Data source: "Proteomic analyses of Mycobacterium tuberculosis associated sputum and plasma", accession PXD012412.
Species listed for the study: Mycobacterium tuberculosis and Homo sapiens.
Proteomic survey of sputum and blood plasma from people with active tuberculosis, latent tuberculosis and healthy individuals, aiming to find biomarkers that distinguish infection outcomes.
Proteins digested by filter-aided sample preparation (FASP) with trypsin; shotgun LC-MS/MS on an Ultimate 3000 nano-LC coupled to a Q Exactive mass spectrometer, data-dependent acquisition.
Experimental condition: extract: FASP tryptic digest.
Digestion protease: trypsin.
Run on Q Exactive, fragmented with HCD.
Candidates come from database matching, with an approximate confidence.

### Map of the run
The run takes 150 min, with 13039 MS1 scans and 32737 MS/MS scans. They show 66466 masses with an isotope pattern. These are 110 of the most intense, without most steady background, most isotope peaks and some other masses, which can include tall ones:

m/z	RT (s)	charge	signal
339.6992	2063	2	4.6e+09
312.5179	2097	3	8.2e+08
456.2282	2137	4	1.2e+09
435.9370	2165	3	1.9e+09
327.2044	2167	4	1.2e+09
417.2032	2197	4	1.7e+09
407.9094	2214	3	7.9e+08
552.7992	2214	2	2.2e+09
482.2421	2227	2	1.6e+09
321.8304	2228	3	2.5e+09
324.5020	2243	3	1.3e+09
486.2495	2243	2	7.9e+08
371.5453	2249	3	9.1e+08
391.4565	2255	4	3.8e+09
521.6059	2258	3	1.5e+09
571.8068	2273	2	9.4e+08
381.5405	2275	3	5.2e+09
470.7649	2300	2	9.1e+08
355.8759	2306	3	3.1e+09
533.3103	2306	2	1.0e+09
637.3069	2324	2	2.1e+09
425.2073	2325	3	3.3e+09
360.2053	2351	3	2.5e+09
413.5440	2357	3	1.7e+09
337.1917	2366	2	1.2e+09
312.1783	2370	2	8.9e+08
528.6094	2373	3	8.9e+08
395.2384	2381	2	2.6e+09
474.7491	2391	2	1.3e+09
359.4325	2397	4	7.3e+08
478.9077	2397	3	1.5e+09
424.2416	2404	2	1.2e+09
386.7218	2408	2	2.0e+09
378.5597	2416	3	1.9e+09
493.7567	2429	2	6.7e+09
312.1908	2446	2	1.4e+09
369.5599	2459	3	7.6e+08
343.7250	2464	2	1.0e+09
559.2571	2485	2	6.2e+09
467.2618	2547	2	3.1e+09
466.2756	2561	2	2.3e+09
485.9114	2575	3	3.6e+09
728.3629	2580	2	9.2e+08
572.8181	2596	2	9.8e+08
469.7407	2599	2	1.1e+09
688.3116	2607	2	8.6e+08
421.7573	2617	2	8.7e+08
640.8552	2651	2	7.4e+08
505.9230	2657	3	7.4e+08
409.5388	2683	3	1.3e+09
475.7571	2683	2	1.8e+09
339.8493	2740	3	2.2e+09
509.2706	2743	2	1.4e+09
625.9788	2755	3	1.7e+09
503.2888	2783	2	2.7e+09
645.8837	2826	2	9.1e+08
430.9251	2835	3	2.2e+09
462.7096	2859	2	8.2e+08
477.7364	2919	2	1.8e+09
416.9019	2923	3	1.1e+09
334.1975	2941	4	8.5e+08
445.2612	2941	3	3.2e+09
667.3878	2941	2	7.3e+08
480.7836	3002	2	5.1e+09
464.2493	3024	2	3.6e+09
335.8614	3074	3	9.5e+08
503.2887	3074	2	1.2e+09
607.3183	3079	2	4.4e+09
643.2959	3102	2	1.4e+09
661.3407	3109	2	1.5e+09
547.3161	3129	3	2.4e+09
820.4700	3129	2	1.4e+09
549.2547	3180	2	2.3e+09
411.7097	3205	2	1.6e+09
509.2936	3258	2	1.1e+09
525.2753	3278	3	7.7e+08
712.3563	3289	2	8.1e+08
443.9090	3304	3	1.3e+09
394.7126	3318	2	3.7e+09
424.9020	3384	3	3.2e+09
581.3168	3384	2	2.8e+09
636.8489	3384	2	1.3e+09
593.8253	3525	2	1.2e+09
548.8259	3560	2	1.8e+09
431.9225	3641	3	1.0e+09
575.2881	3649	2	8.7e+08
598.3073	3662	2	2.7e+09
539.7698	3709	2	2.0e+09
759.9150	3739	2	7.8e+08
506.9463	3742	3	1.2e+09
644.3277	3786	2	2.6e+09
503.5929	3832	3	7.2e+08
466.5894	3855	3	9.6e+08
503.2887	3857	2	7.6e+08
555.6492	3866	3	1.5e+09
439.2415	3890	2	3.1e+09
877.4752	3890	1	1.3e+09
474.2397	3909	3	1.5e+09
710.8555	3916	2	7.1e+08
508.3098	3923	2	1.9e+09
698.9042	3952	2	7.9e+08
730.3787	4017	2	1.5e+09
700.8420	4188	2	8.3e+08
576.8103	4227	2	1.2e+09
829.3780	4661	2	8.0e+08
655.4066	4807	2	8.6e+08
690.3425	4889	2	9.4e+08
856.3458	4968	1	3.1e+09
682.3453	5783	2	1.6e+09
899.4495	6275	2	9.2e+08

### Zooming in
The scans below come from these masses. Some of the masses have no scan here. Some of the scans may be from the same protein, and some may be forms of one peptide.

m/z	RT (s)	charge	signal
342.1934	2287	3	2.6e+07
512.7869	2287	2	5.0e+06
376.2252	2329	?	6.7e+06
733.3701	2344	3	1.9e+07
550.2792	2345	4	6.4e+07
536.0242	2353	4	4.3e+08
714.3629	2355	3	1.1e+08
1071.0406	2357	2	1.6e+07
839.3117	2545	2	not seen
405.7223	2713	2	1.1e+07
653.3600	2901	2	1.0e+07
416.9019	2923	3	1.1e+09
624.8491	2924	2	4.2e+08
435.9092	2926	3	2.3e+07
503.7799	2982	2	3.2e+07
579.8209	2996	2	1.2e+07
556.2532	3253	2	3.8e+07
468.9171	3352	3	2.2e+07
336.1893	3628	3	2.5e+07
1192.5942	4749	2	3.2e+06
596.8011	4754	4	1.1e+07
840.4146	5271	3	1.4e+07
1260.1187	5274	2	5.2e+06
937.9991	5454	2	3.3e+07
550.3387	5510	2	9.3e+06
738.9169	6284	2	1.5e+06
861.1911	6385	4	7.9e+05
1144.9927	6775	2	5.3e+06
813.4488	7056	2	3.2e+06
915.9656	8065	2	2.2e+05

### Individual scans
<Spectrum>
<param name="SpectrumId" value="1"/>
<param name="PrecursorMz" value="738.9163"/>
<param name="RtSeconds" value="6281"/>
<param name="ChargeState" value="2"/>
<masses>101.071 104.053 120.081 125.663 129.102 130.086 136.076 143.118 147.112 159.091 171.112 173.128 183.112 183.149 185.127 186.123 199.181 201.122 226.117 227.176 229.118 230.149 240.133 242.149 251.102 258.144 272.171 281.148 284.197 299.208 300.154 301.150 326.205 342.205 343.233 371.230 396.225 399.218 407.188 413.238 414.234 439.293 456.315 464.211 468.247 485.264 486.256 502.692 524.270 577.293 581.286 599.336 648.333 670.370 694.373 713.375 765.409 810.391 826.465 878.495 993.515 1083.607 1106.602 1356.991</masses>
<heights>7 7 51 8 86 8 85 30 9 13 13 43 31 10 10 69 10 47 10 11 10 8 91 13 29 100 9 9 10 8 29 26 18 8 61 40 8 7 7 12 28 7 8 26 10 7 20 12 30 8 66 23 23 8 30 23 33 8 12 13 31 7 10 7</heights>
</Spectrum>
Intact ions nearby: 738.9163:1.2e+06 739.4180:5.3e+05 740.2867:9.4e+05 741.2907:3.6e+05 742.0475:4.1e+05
Peptide call: LSGLLDLALGKDYV, probability 99%
Source protein: Alpha-amylase 1A (AMY1A, P0DUB6)
Marked peaks:
258.144 → b3+
240.133 → b3-H2O+
136.076 → imm. Y
186.123 → int GK
581.286 → y5+
343.233 → a4+
201.122 → b2+
173.128 → a2+
371.230 → b4+
765.409 → y7+
183.112 → b2-H2O+
993.515 → y9+
143.118 → int GL-CO
524.270 → y4+
694.373 → y6+
300.154 → int DLA
414.234 → int LGKD
464.211 → int GKDY
301.150 → int GKD
599.336 → b6+
242.149 → int ALG
171.112 → int GL
878.495 → y8+
413.238 → int LDLA
227.176 → int LL
284.197 → int GLL
1106.602 → y10+
229.118 → int LD
185.127 → int LA
199.181 → int LL-CO
281.148 → y2+
299.208 → int LGK
230.149 → a3+
407.188 → int KDY
399.218 → int GLLD

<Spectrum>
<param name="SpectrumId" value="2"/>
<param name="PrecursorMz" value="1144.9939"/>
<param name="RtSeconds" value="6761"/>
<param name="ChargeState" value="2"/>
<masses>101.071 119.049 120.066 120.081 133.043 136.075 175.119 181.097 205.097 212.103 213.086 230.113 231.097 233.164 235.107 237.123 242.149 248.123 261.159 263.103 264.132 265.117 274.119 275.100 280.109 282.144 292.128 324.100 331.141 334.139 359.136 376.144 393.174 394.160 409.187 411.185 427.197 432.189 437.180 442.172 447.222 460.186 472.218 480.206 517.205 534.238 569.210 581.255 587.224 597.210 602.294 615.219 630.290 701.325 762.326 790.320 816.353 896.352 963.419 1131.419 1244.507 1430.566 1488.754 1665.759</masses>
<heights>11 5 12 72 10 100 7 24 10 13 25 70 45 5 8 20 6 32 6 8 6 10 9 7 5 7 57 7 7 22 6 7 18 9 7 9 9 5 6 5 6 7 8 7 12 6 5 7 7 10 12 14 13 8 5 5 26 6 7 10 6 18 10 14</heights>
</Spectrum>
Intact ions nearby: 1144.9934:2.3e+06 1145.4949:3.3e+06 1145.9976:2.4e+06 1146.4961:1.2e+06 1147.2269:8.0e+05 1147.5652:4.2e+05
Peptide call: FGSYC[+57.0215]PTTC[+57.0215]GIADFLSTYQT, probability 90%
Source protein: Fibrinogen gamma chain (FGG, P02679)
Marked peaks:
136.075 → imm. Y
120.081 → imm. F
230.113 → y2-H2O+
292.128 → b3+
231.097 → y2-NH3+
248.123 → y2+
334.139 → int ADF
237.123 → int TY-CO
393.174 → y3-H2O+
1430.566 → b13+
615.219 → b5+
630.290 → int PTTC[+57.0215]GI
120.066 → y1+
517.205 → int PTTC[+57.0215]G
101.071 → imm. Q
597.210 → b5-H2O+
1131.419 → b10+
205.097 → b2+
265.117 → int TY
133.043 → imm. C(cam)
411.185 → y3+
274.119 → b3-H2O+
394.160 → y3-NH3+
263.103 → int DF
235.107 → int DF-CO
460.186 → int C[+57.0215]PTT
480.206 → int STYQ
587.224 → a5+
324.100 → int YC[+57.0215]
331.141 → int C[+57.0215]GI
581.255 → y5-H2O+
447.222 → int IADF
437.180 → b4-H2O+
1244.507 → b11+
264.132 → a3+
261.159 → int FL
359.136 → int C[+57.0215]PT
242.149 → int GIA
896.352 → b8-H2O+
233.164 → int FL-CO
432.189 → int TC[+57.0215]GI

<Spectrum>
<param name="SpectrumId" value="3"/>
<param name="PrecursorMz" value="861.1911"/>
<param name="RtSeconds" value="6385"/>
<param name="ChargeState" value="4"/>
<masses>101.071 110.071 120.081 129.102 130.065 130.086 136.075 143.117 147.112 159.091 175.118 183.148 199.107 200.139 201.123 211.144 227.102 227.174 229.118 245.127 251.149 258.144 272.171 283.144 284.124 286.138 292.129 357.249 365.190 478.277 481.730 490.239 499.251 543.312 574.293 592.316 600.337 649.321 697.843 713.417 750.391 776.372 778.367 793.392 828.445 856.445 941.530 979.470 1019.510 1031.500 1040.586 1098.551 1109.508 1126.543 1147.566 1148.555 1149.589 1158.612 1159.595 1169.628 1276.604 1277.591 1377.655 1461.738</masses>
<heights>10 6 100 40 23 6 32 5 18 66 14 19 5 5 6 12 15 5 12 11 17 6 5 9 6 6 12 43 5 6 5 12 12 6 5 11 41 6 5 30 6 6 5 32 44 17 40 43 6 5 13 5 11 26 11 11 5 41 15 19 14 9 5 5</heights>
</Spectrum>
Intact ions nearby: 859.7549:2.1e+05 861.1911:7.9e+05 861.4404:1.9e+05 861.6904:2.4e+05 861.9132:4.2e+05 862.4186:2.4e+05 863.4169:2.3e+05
Peptide call: LHNLNSNWFPEGSKPFIYQEVIDLGGEPIK, probability 99%
Source protein: Alpha-amylase 1A (AMY1A, P0DUB6)
Marked peaks:
120.081 → imm. F
159.091 → imm. W
828.445 → y8+
979.470 → b8+
357.249 → y3+
600.337 → y6+
1158.612 → y21++
941.530 → y9+
129.102 → y1-H2O+
793.392 → b7+
136.075 → imm. Y
713.417 → y7+
1126.543 → b9+
1169.628 → y11+
183.148 → int PI-CO
147.112 → y1+
251.149 → b2+
227.102 → int PE
1040.586 → y10+
292.129 → int YQ
499.251 → int PEGSK
490.239 → b8++
229.118 → int EV
211.144 → int PI
1109.508 → b9-NH3+
245.127 → int FP
592.316 → b5+
101.071 → imm. Q
201.123 → int EV-CO
478.277 → b4+
543.312 → y5+
284.124 → int PEG
130.086 → y1-NH3+
286.138 → int DLG
110.071 → imm. H
776.372 → b7-NH3+
199.107 → int PE-CO
1098.551 → a9+
365.190 → b3+
1149.589 → y21-H2O++
481.730 → b8-NH3++

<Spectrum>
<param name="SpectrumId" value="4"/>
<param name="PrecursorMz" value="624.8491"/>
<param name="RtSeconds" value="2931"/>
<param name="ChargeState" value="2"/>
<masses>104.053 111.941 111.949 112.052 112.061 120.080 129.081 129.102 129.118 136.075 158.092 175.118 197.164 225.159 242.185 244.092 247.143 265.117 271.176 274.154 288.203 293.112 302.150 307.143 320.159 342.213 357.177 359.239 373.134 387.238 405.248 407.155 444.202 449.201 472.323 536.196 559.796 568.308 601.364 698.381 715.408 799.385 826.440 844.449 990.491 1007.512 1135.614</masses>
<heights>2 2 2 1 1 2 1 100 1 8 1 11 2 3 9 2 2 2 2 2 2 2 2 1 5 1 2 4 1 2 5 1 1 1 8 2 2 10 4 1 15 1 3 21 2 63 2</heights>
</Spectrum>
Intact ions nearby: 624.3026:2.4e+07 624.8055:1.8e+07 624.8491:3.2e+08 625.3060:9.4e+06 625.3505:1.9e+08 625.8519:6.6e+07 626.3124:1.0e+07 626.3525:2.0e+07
Peptide call: LKYENELALR, probability 99%
Source protein: Keratin, type I cytoskeletal 13 (KRT13, P13646) (or a close relative), a common contaminant
Marked peaks:
1007.512 → y8+
844.449 → y7+
715.408 → y6+
175.118 → y1+
568.308 → y9++
242.185 → b2+
136.075 → imm. Y
472.323 → y4+
405.248 → b3+
359.239 → y3+
601.364 → y5+
826.440 → y7-H2O+
225.159 → b2-NH3+
559.796 → y9-NH3++
265.117 → int YE-CO
293.112 → int YE
244.092 → int EN
990.491 → y8-NH3+
288.203 → y2+
1135.614 → y9+
271.176 → y2-NH3+
387.238 → b3-H2O+
357.177 → int NEL
536.196 → int YENE
158.092 → y1-NH3+
698.381 → y6-NH3+
342.213 → y3-NH3+
373.134 → int ENE
407.155 → int YEN

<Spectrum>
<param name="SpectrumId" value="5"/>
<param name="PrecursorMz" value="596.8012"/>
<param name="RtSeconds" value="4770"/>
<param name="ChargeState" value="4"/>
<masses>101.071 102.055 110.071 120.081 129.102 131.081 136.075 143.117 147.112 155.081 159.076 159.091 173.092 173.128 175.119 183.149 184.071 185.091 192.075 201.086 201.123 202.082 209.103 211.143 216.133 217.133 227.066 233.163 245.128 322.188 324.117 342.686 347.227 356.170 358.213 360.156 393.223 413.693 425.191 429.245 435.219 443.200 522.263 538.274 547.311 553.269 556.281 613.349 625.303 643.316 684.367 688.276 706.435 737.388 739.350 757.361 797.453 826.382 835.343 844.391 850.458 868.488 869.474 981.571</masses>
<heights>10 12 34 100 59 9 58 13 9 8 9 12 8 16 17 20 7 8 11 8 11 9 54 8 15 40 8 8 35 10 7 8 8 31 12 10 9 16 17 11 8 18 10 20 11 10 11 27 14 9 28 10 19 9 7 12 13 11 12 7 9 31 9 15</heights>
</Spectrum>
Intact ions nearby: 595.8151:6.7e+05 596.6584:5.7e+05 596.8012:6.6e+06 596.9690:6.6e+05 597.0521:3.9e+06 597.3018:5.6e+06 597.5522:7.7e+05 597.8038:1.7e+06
Peptide call: AHFSISNSAEDPFIAIHAESKL, probability 99%
Source protein: Alpha-amylase 1A (AMY1A, P0DUB6) (or a close relative)
Marked peaks:
120.081 → imm. F
209.103 → b2+
217.133 → int PF-CO
245.128 → int PF
110.071 → imm. H
868.488 → y8+
356.170 → b3+
684.367 → y6+
613.349 → y11++
538.274 → b5-H2O+
443.200 → b4+
425.191 → b4-H2O+
413.693 → b8-H2O++
173.128 → int SI-CO
981.571 → y9+
216.133 → int SK
625.303 → b6-H2O+
797.453 → y7+
102.055 → imm. E
757.361 → b7+
358.213 → int PFI
201.123 → int SI
547.311 → y5+
826.382 → b8-H2O+
429.245 → int PFIA
556.281 → b5+
322.188 → int AIH
360.156 → int DPF
643.316 → b6+
159.076 → int SA
131.081 → int SA-CO
393.223 → int AIHA
202.082 → int SN
342.686 → y6++
173.092 → int AE-CO
201.086 → int AE
347.227 → y3+
739.350 → b7-H2O+
184.071 → int SN-H2O
844.391 → b8+

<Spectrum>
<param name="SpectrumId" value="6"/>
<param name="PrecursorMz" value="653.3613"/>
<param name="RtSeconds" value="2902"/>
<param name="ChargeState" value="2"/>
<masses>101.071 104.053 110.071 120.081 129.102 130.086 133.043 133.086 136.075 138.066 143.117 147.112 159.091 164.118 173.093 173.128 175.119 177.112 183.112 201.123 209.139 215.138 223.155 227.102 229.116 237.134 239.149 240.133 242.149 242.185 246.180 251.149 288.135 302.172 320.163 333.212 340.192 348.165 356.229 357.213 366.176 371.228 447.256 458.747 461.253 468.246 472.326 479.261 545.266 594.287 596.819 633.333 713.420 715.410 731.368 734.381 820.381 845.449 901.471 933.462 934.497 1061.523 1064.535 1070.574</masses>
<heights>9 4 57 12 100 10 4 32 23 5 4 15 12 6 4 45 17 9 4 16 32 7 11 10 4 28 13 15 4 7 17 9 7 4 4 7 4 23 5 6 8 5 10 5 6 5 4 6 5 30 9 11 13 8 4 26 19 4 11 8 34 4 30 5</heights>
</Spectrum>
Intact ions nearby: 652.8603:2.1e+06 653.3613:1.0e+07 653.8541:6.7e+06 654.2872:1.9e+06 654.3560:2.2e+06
Peptide call: LKYE[+57.0215]NELALR, probability 40%; else other, probability 60%
Source protein: Keratin, type I cytoskeletal 13 (KRT13, P13646) (or a close relative), a common contaminant, if the peptide is right
Marked peaks:
1064.535 → y8+
136.075 → imm. Y
175.119 → y1+
901.471 → y7+
596.819 → y9++
715.410 → y6+
242.185 → b2+
472.326 → y4+

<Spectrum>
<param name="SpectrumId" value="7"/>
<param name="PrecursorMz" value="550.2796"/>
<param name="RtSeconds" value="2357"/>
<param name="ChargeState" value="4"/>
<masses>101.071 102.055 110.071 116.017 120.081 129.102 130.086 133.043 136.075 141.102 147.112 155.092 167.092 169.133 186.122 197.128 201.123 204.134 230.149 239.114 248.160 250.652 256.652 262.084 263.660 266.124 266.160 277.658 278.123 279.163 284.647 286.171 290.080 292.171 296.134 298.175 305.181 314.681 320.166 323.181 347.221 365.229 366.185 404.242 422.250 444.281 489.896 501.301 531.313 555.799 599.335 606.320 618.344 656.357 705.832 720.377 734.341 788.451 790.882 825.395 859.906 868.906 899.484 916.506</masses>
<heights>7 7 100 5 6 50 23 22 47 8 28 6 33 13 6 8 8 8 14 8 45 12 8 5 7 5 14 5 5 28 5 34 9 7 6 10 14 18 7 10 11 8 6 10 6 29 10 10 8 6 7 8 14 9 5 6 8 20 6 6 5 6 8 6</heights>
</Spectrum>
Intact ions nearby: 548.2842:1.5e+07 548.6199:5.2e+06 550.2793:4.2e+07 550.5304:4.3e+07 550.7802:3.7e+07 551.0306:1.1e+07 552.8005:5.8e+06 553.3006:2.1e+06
Peptide call: HKVYAC[+57.0215]EVTH[+57.0215]QGLSSPVTK, probability 75%; else other, probability 25%
Source protein: Immunoglobulin kappa light chain (P0DOX7) (or a close relative), if the peptide is right
Marked peaks:
110.071 → imm. H
129.102 → y1-H2O+
136.075 → imm. Y
248.160 → y2+
444.281 → y4+
147.112 → y1+
130.086 → y1-NH3+
133.043 → imm. C(cam)
788.451 → y8+
266.160 → b2+
618.344 → y6+
230.149 → y2-H2O+
169.133 → int PV-CO
347.221 → b3-H2O+
298.175 → int PVT
489.896 → b12+++
290.080 → int C[+57.0215]E
531.313 → y5+
899.484 → y9-NH3+
606.320 → y11++
197.128 → int PV
734.341 → b12++
365.229 → b3+
201.123 → int VT
102.055 → imm. E
101.071 → imm. Q
296.134 → int TH[+57.0215]
916.506 → y9+
555.799 → y10++
790.882 → b13++
825.395 → b14-H2O++
868.906 → b15-H2O++
720.377 → y13++
705.832 → b11++
262.084 → int C[+57.0215]E-CO
278.123 → int TH[+57.0215]-H2O

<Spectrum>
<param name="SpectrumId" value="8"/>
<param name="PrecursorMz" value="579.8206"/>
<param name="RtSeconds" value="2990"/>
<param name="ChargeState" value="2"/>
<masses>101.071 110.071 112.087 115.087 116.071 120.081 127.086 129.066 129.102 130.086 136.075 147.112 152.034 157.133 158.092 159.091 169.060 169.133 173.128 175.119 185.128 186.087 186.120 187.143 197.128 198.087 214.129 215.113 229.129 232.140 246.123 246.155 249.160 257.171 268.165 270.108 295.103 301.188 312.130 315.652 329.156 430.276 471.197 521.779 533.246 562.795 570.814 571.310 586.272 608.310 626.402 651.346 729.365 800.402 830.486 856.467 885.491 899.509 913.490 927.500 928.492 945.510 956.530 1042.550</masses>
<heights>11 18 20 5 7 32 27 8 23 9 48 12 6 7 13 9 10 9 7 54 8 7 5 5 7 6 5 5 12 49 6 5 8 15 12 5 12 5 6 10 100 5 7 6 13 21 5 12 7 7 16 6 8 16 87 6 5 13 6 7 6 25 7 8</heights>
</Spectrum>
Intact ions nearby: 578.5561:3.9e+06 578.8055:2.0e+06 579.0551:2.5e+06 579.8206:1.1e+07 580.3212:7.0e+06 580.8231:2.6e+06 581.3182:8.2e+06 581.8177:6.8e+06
Peptide call: QGMK[+57.0215]VQALAR, probability 45%; else [+57.0215]-QGMKVQALAR, probability 10%; else QGM[+57.0215]KVQALAR, probability 10%; else other, probability 35%
The site of the modification is ambiguous.
Source protein: Sorting nexin-29 (SNX29, Q8TEQ0), if the peptide is right
Marked peaks (best match):
175.119 → y1+
112.087 → imm. R-NH3
800.402 → b7+
158.092 → a2+
571.310 → precursor-NH3++
229.129 → y2-NH3+
101.071 → a1+
169.060 → b2-NH3+
729.365 → b6+
956.530 → y8-NH3+
186.087 → b2+
913.490 → b8+
246.155 → y2+
885.491 → a8+
570.814 → precursor-H2O++
430.276 → y4+

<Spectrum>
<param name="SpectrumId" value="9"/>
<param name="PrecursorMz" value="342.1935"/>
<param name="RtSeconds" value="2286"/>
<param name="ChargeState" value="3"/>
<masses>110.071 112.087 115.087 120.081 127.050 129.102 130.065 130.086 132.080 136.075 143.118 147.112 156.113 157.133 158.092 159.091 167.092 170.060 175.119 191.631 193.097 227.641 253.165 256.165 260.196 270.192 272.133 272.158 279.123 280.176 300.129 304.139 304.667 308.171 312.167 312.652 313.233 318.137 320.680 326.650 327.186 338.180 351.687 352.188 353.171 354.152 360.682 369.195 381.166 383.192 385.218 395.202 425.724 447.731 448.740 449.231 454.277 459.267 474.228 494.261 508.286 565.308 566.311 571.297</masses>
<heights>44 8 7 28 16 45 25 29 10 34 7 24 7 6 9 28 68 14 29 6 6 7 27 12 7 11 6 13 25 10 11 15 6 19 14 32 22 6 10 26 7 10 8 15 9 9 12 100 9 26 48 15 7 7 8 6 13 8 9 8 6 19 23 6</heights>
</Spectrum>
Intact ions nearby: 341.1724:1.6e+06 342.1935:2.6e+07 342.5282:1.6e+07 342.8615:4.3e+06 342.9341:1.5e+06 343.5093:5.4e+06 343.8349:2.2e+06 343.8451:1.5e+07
Peptide call: IRDWH[+57.0215]LK, probability 90%
Source protein: Keratin, type I cytoskeletal 13 (KRT13, P13646) (or a close relative), a common contaminant
Marked peaks:
385.218 → b3+
129.102 → y1-H2O+
110.071 → imm. H
130.086 → y1-NH3+
159.091 → imm. W
253.165 → b2-NH3+
383.192 → b5++
147.112 → y1+
312.167 → y4-NH3++
454.277 → y3+
270.192 → b2+
320.680 → y4++
112.087 → imm. R-NH3
227.641 → y3++
260.196 → y2+
447.731 → y6-NH3++
571.297 → b4+

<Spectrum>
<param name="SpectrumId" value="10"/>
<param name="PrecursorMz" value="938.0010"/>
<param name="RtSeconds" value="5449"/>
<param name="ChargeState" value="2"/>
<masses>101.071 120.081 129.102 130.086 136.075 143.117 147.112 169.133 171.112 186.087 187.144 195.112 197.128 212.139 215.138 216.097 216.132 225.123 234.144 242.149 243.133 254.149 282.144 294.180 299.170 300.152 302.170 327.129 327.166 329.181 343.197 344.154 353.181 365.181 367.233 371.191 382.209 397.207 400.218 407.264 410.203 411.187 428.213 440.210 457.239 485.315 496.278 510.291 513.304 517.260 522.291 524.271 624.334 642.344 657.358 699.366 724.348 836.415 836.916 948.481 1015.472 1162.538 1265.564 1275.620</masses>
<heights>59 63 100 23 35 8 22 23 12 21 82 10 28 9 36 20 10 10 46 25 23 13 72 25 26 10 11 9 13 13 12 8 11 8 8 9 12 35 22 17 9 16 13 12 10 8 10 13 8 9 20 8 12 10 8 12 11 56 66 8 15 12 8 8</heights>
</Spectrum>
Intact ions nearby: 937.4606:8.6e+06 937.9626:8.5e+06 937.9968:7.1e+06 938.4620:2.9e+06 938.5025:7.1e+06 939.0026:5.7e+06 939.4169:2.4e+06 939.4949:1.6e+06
Peptide call: no peptide assigned

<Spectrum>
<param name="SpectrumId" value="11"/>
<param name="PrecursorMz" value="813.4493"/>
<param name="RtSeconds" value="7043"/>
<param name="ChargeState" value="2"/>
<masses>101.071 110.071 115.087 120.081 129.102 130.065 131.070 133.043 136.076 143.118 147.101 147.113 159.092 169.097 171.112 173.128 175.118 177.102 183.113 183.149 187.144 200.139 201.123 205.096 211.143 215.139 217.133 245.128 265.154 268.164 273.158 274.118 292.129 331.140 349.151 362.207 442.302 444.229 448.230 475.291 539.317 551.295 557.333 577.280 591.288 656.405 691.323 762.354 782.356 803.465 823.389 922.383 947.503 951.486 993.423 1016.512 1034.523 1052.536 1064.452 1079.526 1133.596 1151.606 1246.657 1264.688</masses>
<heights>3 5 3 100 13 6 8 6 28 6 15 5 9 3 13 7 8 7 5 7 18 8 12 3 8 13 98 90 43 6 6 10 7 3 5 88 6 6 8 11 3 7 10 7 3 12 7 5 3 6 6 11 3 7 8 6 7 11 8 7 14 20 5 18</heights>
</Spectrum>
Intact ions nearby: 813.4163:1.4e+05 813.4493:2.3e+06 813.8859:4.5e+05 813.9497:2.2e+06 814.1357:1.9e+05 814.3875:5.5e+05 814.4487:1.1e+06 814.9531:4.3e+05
Peptide call: IGFGSFVDKTVLPFV, probability 99%
Source protein: Integrin beta-2 (ITGB2, P05107) (or a close relative)
Marked peaks:
120.081 → imm. F
362.207 → y3+
265.154 → y2+
1151.606 → b11+
1264.688 → b12+
1133.596 → b11-H2O+
171.112 → b2+
475.291 → y4+
1052.536 → b10+
274.118 → int FGS-H2O
1034.523 → b10-H2O+
292.129 → int FGS
951.486 → b9+
143.118 → a2+
442.302 → int KTVL
823.389 → b8+
349.151 → int GFGS
591.288 → b6-H2O+

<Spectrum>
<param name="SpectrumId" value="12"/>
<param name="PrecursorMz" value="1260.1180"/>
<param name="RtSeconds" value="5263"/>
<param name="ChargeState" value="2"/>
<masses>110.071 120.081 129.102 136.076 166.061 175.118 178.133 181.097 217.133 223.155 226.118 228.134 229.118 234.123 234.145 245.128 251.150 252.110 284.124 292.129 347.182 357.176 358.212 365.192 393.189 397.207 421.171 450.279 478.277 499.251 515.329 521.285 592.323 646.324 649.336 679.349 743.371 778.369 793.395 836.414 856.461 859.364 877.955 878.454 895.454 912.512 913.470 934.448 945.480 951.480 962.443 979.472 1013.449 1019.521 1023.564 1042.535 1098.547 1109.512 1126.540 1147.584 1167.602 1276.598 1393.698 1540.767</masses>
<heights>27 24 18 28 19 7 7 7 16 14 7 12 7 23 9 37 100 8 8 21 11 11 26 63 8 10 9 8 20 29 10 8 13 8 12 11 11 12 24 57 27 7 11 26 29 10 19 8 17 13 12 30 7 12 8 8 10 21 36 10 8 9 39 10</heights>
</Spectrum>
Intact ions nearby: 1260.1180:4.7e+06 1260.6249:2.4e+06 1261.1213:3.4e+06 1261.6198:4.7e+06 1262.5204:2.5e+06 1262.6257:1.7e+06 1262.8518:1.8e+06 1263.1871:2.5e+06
Compared with scan 3, this peptide measures about 922.51 Da lighter. The peaks in common include scan 3's b2+, b3+, b4+, b5+, b7+, b8+ and b9+.
Peptide call: LHNLNSNWFPEGSKPFIYQEV, probability 99%
Source protein: Alpha-amylase 1A (AMY1A, P0DUB6)
Marked peaks:
251.150 → b2+
365.192 → b3+
1393.698 → y12+
245.128 → int FP
1126.540 → b9+
979.472 → b8+
895.454 → y7+
499.251 → int PEGSK
136.076 → imm. Y
110.071 → imm. H
358.212 → int PFI
793.395 → b7+
120.081 → imm. F
1109.512 → b9-NH3+
292.129 → int YQ
478.277 → b4+
217.133 → int FP-CO
223.155 → a2+
592.323 → b5+
951.480 → a8+
228.134 → int NL
649.336 → int PFIYQ
962.443 → b8-NH3+
347.182 → b3-H2O+
357.176 → y3-H2O+
679.349 → b6+
1540.767 → y13+
1098.547 → a9+
421.171 → int YQE
252.110 → int HN
1167.602 → y10+
284.124 → int PEG
450.279 → a4+
229.118 → y2-H2O+

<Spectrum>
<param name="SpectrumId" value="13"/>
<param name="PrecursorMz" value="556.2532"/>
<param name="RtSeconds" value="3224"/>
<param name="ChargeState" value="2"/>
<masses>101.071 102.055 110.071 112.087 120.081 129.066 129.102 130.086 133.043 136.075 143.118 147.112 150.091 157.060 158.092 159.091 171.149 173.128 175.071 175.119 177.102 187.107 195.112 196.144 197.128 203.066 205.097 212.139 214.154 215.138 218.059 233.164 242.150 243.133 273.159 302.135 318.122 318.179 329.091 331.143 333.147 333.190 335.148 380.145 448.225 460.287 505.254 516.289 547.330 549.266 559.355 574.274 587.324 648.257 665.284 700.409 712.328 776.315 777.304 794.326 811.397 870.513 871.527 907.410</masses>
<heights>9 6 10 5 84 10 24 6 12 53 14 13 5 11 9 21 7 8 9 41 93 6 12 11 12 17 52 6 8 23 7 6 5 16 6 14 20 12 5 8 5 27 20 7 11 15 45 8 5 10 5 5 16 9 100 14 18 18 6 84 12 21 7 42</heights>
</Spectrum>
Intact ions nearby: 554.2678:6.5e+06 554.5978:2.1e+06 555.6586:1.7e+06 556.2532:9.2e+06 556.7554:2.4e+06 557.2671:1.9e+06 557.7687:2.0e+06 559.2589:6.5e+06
Peptide call: GFLEC[+57.0215]GIC[+57.0215]R, probability 99%
Source protein: Integrin beta-2 (ITGB2, P05107)
Marked peaks:
665.284 → y5+
177.102 → a2+
794.326 → y6+
120.081 → imm. F
205.097 → b2+
505.254 → y4+
907.410 → y7+
175.119 → y1+
215.138 → int LE-CO
335.148 → y2+
318.122 → y2-NH3+
776.315 → y6-H2O+
243.133 → int LE
133.043 → imm. C(cam)
318.179 → b3+
158.092 → y1-NH3+
648.257 → y5-NH3+
331.143 → int C[+57.0215]GI
218.059 → int C[+57.0215]G
102.055 → imm. E
777.304 → y6-NH3+
333.147 → y5++
112.087 → imm. R-NH3
Apparently also in the isolation window: SDVVYTDWK/2 at m/z 556.76, with y1+ 147.112, b2+ 203.066, b3+ 302.135, y2+ 333.190, y4+ 549.266, y5+ 712.328, y6+ 811.397

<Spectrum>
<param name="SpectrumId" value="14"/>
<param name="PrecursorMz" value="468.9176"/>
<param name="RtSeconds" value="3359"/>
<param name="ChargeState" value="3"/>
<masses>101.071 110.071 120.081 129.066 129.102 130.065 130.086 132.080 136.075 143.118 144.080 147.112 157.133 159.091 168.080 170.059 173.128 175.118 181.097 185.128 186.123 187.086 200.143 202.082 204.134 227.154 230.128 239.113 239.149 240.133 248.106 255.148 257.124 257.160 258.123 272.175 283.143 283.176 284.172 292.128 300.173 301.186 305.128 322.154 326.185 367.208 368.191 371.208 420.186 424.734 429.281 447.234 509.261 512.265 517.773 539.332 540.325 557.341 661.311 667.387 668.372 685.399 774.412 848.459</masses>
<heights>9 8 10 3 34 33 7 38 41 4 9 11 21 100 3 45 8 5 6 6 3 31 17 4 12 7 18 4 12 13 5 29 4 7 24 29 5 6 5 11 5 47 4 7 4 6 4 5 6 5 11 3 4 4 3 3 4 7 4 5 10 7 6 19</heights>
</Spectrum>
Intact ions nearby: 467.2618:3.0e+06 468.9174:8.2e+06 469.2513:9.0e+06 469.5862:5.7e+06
Peptide call: WLAWYQQKPGK, probability 99%
Source protein: Immunoglobulin kappa light chain (P0DOX7) (or a close relative)
Marked peaks:
159.091 → imm. W
301.186 → y3+
136.075 → imm. Y
129.102 → y1-H2O+
272.175 → a2+
848.459 → y7+
204.134 → y2+
147.112 → y1+
429.281 → y4+
668.372 → y6-NH3+
101.071 → imm. Q
685.399 → y6+
557.341 → y5+
130.086 → y1-NH3+
420.186 → int YQQ
283.176 → y3-H2O+
371.208 → b3+
300.173 → b2+
424.734 → y7++
509.261 → y8-NH3++
186.123 → y2-H2O+
517.773 → y8++

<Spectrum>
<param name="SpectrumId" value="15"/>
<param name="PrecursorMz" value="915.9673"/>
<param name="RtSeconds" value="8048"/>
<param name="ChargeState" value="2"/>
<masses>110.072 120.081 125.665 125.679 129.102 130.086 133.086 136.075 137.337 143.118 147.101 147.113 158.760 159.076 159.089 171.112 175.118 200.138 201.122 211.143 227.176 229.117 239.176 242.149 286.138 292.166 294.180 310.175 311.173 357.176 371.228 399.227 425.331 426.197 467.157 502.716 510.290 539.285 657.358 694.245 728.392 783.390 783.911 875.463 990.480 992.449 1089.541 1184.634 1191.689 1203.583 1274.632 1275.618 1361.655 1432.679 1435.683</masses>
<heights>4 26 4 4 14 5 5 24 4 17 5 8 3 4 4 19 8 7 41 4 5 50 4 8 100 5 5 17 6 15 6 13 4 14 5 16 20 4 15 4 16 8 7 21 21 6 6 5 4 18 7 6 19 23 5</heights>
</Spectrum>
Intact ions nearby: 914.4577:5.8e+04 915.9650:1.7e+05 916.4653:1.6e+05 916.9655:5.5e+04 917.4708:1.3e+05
Peptide call: DLGLASANVDFAFSLYK, probability 99%
Source protein: Alpha-1-antichymotrypsin (SERPINA3, P01011)
Marked peaks:
286.138 → b3+
229.117 → b2+
201.122 → a2+
120.081 → imm. F
136.075 → imm. Y
990.480 → y8+
875.463 → y7+
510.290 → y4+
1361.655 → y12+
171.112 → int LG
1203.583 → y10+
143.118 → int LG-CO
310.175 → y2+
728.392 → y6+
657.358 → y5+
129.102 → y1-H2O+
399.227 → b4+
147.113 → y1+
242.149 → int GLA
1274.632 → y11+
1089.541 → y9+
371.228 → a4+
130.086 → y1-NH3+
292.166 → y2-H2O+
539.285 → b6-H2O+
159.076 → int AS

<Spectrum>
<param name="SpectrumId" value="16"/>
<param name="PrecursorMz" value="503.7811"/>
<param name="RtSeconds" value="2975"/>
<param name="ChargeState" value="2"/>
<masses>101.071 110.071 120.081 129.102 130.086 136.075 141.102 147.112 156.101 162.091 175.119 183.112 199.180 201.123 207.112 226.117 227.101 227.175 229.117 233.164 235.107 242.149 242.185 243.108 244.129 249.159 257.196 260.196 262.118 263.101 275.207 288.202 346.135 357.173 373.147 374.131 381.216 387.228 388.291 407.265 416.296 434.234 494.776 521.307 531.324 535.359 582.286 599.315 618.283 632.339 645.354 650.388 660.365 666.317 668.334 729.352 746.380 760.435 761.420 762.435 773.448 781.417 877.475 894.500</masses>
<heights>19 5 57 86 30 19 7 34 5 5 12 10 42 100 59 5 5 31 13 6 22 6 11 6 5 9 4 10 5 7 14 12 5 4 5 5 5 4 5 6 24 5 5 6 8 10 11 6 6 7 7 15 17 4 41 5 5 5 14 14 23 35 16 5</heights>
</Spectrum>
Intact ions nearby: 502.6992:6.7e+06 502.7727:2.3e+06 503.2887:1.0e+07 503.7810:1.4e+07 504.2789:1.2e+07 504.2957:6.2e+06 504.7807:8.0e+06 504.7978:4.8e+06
Peptide call: EVQYLLNK, probability 80%; else other, probability 20%
Source protein: Hypoxia up-regulated protein 1 (HYOU1, Q9Y4L1), if the peptide is right
Marked peaks:
201.123 → a2+
129.102 → y1-H2O+
147.112 → y1+
130.086 → y1-NH3+
101.071 → imm. Q
136.075 → imm. Y
650.388 → y5+
761.420 → y6-NH3+
229.117 → b2+
244.129 → y2-NH3+
381.216 → y6-NH3++
494.776 → precursor-H2O++
357.173 → b3+
Apparently also in the isolation window: KDLQNFLK/2 at m/z 503.29, with y2+ 260.196, y3+ 407.265, y4+ 521.307, b5+ 599.315, b6+ 746.380, y7+ 877.475

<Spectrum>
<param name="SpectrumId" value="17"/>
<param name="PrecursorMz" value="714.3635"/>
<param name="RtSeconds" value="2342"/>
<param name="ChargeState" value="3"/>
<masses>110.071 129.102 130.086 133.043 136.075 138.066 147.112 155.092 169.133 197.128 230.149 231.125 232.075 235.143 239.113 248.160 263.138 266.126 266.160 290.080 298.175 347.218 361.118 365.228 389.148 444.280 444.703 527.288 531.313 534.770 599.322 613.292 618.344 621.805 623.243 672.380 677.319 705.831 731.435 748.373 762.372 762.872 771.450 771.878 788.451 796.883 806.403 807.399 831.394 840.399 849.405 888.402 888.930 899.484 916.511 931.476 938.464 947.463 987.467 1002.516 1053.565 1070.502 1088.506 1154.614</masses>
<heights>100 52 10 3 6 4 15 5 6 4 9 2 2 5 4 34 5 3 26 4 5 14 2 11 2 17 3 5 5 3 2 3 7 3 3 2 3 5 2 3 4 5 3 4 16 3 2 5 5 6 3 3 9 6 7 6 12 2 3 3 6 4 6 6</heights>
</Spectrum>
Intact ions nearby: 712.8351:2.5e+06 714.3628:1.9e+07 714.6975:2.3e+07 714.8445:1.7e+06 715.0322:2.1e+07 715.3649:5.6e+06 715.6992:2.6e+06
Peptide call: HKVYAC[+57.0215]EVTHQGLSSPVTK, probability 99%
Source protein: Immunoglobulin kappa light chain (P0DOX7) (or a close relative)
Marked peaks:
110.071 → imm. H
129.102 → y1-H2O+
248.160 → y2+
266.160 → b2+
444.280 → y4+
788.451 → y8+
147.112 → y1+
347.218 → b3-H2O+
938.464 → y17++
365.228 → b3+
130.086 → y1-NH3+
888.930 → y16++
230.149 → y2-H2O+
916.511 → y9+
618.344 → y6+
840.399 → b15-H2O++
1053.565 → y10+
1154.614 → y11+
899.484 → y9-NH3+
136.075 → imm. Y
169.133 → int PV-CO
298.175 → int PVT
807.399 → y15++
527.288 → y10++
263.138 → int VY
762.872 → y14-H2O++
705.831 → b12++
531.313 → y5+
235.143 → int VY-CO
197.128 → int PV
771.878 → y14++
762.372 → b13++
1070.502 → b9-H2O+
239.113 → int TH
290.080 → int C[+57.0215]E
677.319 → b11++
849.405 → b15++
266.126 → int HQ
133.043 → imm. C(cam)
888.402 → b7+
987.467 → b8+
796.883 → b14-H2O++
1002.516 → y18++
613.292 → b10++
444.703 → b7++
599.322 → b5+
361.118 → int AC[+57.0215]E
232.075 → int AC[+57.0215]
389.148 → int C[+57.0215]EV
947.463 → b17++

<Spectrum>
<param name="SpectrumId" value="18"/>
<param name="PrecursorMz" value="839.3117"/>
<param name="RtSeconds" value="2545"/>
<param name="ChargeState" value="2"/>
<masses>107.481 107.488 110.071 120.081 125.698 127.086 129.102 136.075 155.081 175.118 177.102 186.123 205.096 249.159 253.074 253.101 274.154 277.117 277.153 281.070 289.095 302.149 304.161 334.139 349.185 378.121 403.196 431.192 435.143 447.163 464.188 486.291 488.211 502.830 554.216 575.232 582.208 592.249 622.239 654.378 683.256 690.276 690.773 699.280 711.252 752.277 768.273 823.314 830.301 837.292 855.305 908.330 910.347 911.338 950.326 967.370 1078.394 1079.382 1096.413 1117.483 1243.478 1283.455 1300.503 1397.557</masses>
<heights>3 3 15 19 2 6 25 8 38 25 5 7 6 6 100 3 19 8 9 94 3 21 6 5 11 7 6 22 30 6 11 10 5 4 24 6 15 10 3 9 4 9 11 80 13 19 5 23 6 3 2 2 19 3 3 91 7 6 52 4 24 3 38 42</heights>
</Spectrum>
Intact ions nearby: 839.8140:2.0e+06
Peptide call: C[+39.9949]HPGFEGSAC[+57.0215]QC[+57.0215]ER, probability 75%; else other, probability 25%
Source protein: Integrin beta-2 (ITGB2, P05107), if the peptide is right
Marked peaks:
253.074 → a2+
281.070 → b2+
967.370 → y8+
699.280 → y12++
1096.413 → y9+
1397.557 → y12+
155.081 → int PG
1300.503 → y11+
435.143 → b4+
175.118 → y1+
1243.478 → y10+
554.216 → a5+
823.314 → y6+
431.192 → int PGFE
302.149 → int PGF
120.081 → imm. F
752.277 → y5+
910.347 → y7+
582.208 → b5+
110.071 → imm. H
711.252 → b6+
464.188 → y3+
690.773 → y12-NH3++
592.249 → y4+
690.276 → y12-H2O++
277.117 → int FE
378.121 → b3+
1078.394 → y9-H2O+
1079.382 → y9-NH3+
447.163 → y3-NH3+
830.301 → precursor-H2O++
304.161 → y2+
127.086 → int PG-CO
205.096 → int GF
177.102 → int GF-CO
488.211 → int PGFEG
768.273 → b7+
334.139 → int GFE
683.256 → a6+
837.292 → b8-H2O+
289.095 → int C[+57.0215]Q
622.239 → y10++
908.330 → b9-H2O+
855.305 → b8+

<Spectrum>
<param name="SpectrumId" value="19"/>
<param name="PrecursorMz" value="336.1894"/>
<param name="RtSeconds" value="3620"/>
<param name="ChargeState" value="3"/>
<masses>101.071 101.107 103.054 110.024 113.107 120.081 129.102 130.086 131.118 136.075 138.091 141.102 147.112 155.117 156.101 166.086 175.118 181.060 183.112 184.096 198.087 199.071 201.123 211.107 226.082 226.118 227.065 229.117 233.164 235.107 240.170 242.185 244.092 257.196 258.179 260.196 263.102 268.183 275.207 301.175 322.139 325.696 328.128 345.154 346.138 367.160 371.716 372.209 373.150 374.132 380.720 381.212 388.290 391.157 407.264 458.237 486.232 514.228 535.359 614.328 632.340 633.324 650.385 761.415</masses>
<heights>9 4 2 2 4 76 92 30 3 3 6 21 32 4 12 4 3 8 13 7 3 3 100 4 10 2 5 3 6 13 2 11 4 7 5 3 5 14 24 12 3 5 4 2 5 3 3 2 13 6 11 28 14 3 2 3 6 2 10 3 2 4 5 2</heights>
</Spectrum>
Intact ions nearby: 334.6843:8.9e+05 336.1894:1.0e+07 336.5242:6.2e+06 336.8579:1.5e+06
Peptide call: EVQYLLNK, probability 75%; else EVQYLNLK, probability 10%
The order of two neighbouring residues is in doubt.
Source protein: Hypoxia up-regulated protein 1 (HYOU1, Q9Y4L1), if the peptide is right
Marked peaks (best match):
201.123 → a2+
129.102 → y1-H2O+
147.112 → y1+
130.086 → y1-NH3+
381.212 → y6-NH3++
101.071 → imm. Q
650.385 → y5+
325.696 → y5++
633.324 → b5+
101.107 → imm. K
211.107 → b2-H2O+
229.117 → b2+
136.075 → imm. Y
761.415 → y6-NH3+

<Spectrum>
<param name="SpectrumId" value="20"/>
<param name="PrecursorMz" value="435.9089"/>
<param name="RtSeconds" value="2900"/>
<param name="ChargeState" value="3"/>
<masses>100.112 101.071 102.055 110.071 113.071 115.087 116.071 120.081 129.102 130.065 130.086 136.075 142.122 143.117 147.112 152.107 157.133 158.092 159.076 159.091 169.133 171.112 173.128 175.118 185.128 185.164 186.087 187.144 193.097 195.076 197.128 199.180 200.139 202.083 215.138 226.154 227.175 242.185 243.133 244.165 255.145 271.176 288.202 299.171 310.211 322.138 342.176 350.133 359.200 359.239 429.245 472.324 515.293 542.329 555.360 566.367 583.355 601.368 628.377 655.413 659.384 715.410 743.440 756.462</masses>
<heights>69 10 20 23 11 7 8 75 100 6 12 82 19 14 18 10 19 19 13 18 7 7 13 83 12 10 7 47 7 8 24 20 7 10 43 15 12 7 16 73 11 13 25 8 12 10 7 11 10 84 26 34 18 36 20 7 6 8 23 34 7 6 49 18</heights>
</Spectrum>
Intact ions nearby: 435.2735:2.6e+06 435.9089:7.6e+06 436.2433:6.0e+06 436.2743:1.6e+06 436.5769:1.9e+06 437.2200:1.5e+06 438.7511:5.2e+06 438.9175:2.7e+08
Peptide call: [+57.0215]-LKYENELALR, probability 40%; else LKYE[+57.0215]NELALR, probability 30%; else other, probability 30%
The site of the modification is ambiguous.
Source protein: Keratin, type I cytoskeletal 13 (KRT13, P13646) (or a close relative), a common contaminant, if the peptide is right
Marked peaks (best match):
359.239 → y3+
175.118 → y1+
136.075 → imm. Y
472.324 → y4+
288.202 → y2+
102.055 → imm. E
158.092 → y1-NH3+
143.117 → a1+
271.176 → y2-NH3+
601.368 → y5+
171.112 → b1+
715.410 → y6+
583.355 → y5-H2O+

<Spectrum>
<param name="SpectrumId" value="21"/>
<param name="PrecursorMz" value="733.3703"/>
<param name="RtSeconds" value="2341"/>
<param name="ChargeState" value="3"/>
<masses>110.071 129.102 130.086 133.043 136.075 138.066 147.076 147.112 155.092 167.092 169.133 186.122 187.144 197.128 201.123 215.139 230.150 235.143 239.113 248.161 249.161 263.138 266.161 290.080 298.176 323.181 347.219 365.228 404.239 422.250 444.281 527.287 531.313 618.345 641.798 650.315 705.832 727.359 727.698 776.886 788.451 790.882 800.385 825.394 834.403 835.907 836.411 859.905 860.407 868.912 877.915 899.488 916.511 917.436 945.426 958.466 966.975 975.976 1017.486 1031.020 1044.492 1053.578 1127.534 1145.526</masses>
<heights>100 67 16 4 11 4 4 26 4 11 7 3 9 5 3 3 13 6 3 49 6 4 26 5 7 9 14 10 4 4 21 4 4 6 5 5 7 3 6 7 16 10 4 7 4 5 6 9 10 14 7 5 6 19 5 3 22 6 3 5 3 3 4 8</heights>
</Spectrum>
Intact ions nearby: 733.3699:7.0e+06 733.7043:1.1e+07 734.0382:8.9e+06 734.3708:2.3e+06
Against scan 17, this peptide measures about 57.02 Da heavier. Shared peaks include scan 17's y2+, y4+, y5+, y6+, y8+, y9+, y10+ and y10++. Shifted by that mass, divided by the ion's charge: scan 17's b7+ to 945.426, b8+ to 1044.492, b10++ to 641.798, b11++ to 705.832, b13++ to 790.882.
Peptide call: HKVYAC[+57.0215]E[+57.0215]VTHQGLSSPVTK, probability 90%
Source protein: Immunoglobulin kappa light chain (P0DOX7) (or a close relative)
Marked peaks:
110.071 → imm. H
129.102 → y1-H2O+
248.161 → y2+
266.161 → b2+
147.112 → y1+
966.975 → y17++
444.281 → y4+
917.436 → y16++
130.086 → y1-NH3+
788.451 → y8+
347.219 → b3-H2O+
868.912 → b15-H2O++
230.150 → y2-H2O+
136.075 → imm. Y
365.228 → b3+
790.882 → b13++
1145.526 → b9+
877.915 → b15++
825.394 → b14-H2O++
169.133 → int PV-CO
705.832 → b11++
298.176 → int PVT
836.411 → y15++ 13C
916.511 → y9+
618.345 → y6+
975.976 → b17++
727.698 → precursor-NH3+++
235.143 → int VY-CO
197.128 → int PV
1031.020 → y18++
641.798 → b10++
899.488 → y9-NH3+
945.426 → b7+
835.907 → y15++
531.313 → y5+
263.138 → int VY
834.403 → b14++
800.385 → y14++
527.287 → y10++
1127.534 → b9-H2O+
133.043 → imm. C(cam)
727.359 → precursor-H2O+++
958.466 → y17-NH3++
1053.578 → y10+
1044.492 → b8+
239.113 → int TH
1017.486 → b18-H2O++
201.123 → int VT

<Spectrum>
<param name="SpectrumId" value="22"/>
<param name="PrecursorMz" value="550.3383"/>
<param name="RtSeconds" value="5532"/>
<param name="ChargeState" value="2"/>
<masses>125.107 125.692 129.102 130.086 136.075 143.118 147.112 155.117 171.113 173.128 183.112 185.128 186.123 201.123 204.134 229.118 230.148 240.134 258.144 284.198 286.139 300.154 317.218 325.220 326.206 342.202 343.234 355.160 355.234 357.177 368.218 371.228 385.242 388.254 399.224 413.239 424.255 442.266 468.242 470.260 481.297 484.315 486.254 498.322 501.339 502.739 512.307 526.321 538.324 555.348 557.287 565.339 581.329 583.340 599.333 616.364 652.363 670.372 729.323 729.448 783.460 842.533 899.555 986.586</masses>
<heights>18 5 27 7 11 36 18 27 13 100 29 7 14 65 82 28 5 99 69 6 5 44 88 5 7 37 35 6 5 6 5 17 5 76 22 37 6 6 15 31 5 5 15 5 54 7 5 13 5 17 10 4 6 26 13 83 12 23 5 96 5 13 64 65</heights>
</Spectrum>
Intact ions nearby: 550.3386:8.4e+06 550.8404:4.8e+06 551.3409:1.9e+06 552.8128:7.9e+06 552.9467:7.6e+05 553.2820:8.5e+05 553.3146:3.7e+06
Relative to scan 1, this peptide measures about 377.16 Da lighter. Recurring here: scan 1's b2+, b3+, b4+ and b6+. Moved by the same mass: that scan's y4+ to 147.112 (y1+ here), y5+ to 204.134 (y2+ here), y6+ to 317.218 (y3+ here), y7+ to 388.254 (y4+ here), y8+ to 501.339 (y5+ here).
Peptide call: LSGLLDLALGK, probability 99%
Source protein: Alpha-amylase 1A (AMY1A, P0DUB6)
Marked peaks:
173.128 → a2+
240.134 → b3-H2O+
729.448 → y7+
317.218 → y3+
616.364 → y6+
204.134 → y2+
388.254 → y4+
258.144 → b3+
986.586 → y10+
201.123 → b2+
899.555 → y9+
501.339 → y5+
300.154 → int DLA
413.239 → int LDLA
342.202 → int LLD
143.118 → int GL-CO
343.234 → a4+
183.112 → b2-H2O+
229.118 → int LD
129.102 → y1-H2O+
399.224 → int GLLD
147.112 → y1+
371.228 → b4+
186.123 → y2-H2O+
599.333 → b6+
842.533 → y8+
171.113 → int GL
185.128 → int LA
130.086 → y1-NH3+
284.198 → int GLL
581.329 → b6-H2O+
230.148 → a3+
355.234 → int LALG
783.460 → b8+
484.315 → b5+

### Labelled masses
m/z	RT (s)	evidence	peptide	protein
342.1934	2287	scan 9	IRDWH[+57.0215]LK	KRT13 (or a close relative), a contaminant
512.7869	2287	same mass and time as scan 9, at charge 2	IRDWH[+57.0215]LK	KRT13 (or a close relative), a contaminant
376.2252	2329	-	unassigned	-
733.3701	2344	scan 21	HKVYAC[+57.0215]E[+57.0215]VTHQGLSSPVTK	Immunoglobulin kappa light chain (P0DOX7) (or a close relative)
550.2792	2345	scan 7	HKVYAC[+57.0215]EVTH[+57.0215]QGLSSPVTK (uncertain)	Immunoglobulin kappa light chain (P0DOX7) (or a close relative), if the peptide is right
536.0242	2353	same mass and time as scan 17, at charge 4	HKVYAC[+57.0215]EVTHQGLSSPVTK	Immunoglobulin kappa light chain (P0DOX7) (or a close relative)
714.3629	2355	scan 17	HKVYAC[+57.0215]EVTHQGLSSPVTK	Immunoglobulin kappa light chain (P0DOX7) (or a close relative)
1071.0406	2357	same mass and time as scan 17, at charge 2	HKVYAC[+57.0215]EVTHQGLSSPVTK	Immunoglobulin kappa light chain (P0DOX7) (or a close relative)
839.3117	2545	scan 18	C[+39.9949]HPGFEGSAC[+57.0215]QC[+57.0215]ER (uncertain)	ITGB2, if the peptide is right
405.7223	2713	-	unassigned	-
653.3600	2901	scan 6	LKYE[+57.0215]NELALR (only a guess)	KRT13 (or a close relative), a contaminant, if the peptide is right
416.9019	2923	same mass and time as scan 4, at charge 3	LKYENELALR	KRT13 (or a close relative), a contaminant
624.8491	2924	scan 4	LKYENELALR	KRT13 (or a close relative), a contaminant
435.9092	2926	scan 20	[+57.0215]-LKYENELALR (only a guess)	KRT13 (or a close relative), a contaminant, if the peptide is right
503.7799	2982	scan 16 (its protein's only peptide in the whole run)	EVQYLLNK (uncertain)	HYOU1, if the peptide is right (rests on one peptide)
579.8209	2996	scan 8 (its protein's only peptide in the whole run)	QGMK[+57.0215]VQALAR (only a guess)	SNX29, if the peptide is right (rests on one peptide)
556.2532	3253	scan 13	GFLEC[+57.0215]GIC[+57.0215]R	ITGB2
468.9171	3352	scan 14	WLAWYQQKPGK	Immunoglobulin kappa light chain (P0DOX7) (or a close relative)
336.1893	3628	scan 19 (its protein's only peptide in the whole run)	EVQYLLNK (uncertain)	HYOU1, if the peptide is right (rests on one peptide)
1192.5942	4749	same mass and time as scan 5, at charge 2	AHFSISNSAEDPFIAIHAESKL	AMY1A (or a close relative)
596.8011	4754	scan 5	AHFSISNSAEDPFIAIHAESKL	AMY1A (or a close relative)
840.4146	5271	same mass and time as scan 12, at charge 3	LHNLNSNWFPEGSKPFIYQEV	AMY1A
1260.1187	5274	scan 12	LHNLNSNWFPEGSKPFIYQEV	AMY1A
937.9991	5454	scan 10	unassigned	-
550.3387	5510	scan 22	LSGLLDLALGK	AMY1A
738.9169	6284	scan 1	LSGLLDLALGKDYV	AMY1A
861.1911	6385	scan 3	LHNLNSNWFPEGSKPFIYQEVIDLGGEPIK	AMY1A
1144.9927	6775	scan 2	FGSYC[+57.0215]PTTC[+57.0215]GIADFLSTYQT	FGG
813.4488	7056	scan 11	IGFGSFVDKTVLPFV	ITGB2 (or a close relative)
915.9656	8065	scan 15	DLGLASANVDFAFSLYK	SERPINA3

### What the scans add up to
- Scans 1, 3, 5, 12 and 22: 5 peptides of Alpha-amylase 1A (AMY1A, P0DUB6). These scans cover residues 177-190, 229-258 and 490-511 of its 511 residues. 1 of the peptides could also come from a close relative.
- Scans 4 and 9: 2 peptides of Keratin, type I cytoskeletal 13 (KRT13, P13646), a common contaminant. These scans cover residues 136-142 and 192-201 of its 458 residues. 1 of the peptides could also come from a close relative. Scans 6 and 20 may belong here too.
- Scans 11 and 13: 2 peptides of Integrin beta-2 (ITGB2, P05107). These scans cover residues 166-180 and 463-471 of its 769 residues. 1 of the peptides could also come from a close relative. Scan 18 may belong here too.
- Scans 14, 17 and 21: 2 peptides of Immunoglobulin kappa light chain (P0DOX7). These scans cover residues 32-42 and 189-207 of its 214 residues. Each could also come from a close relative. Scan 7 may belong here too.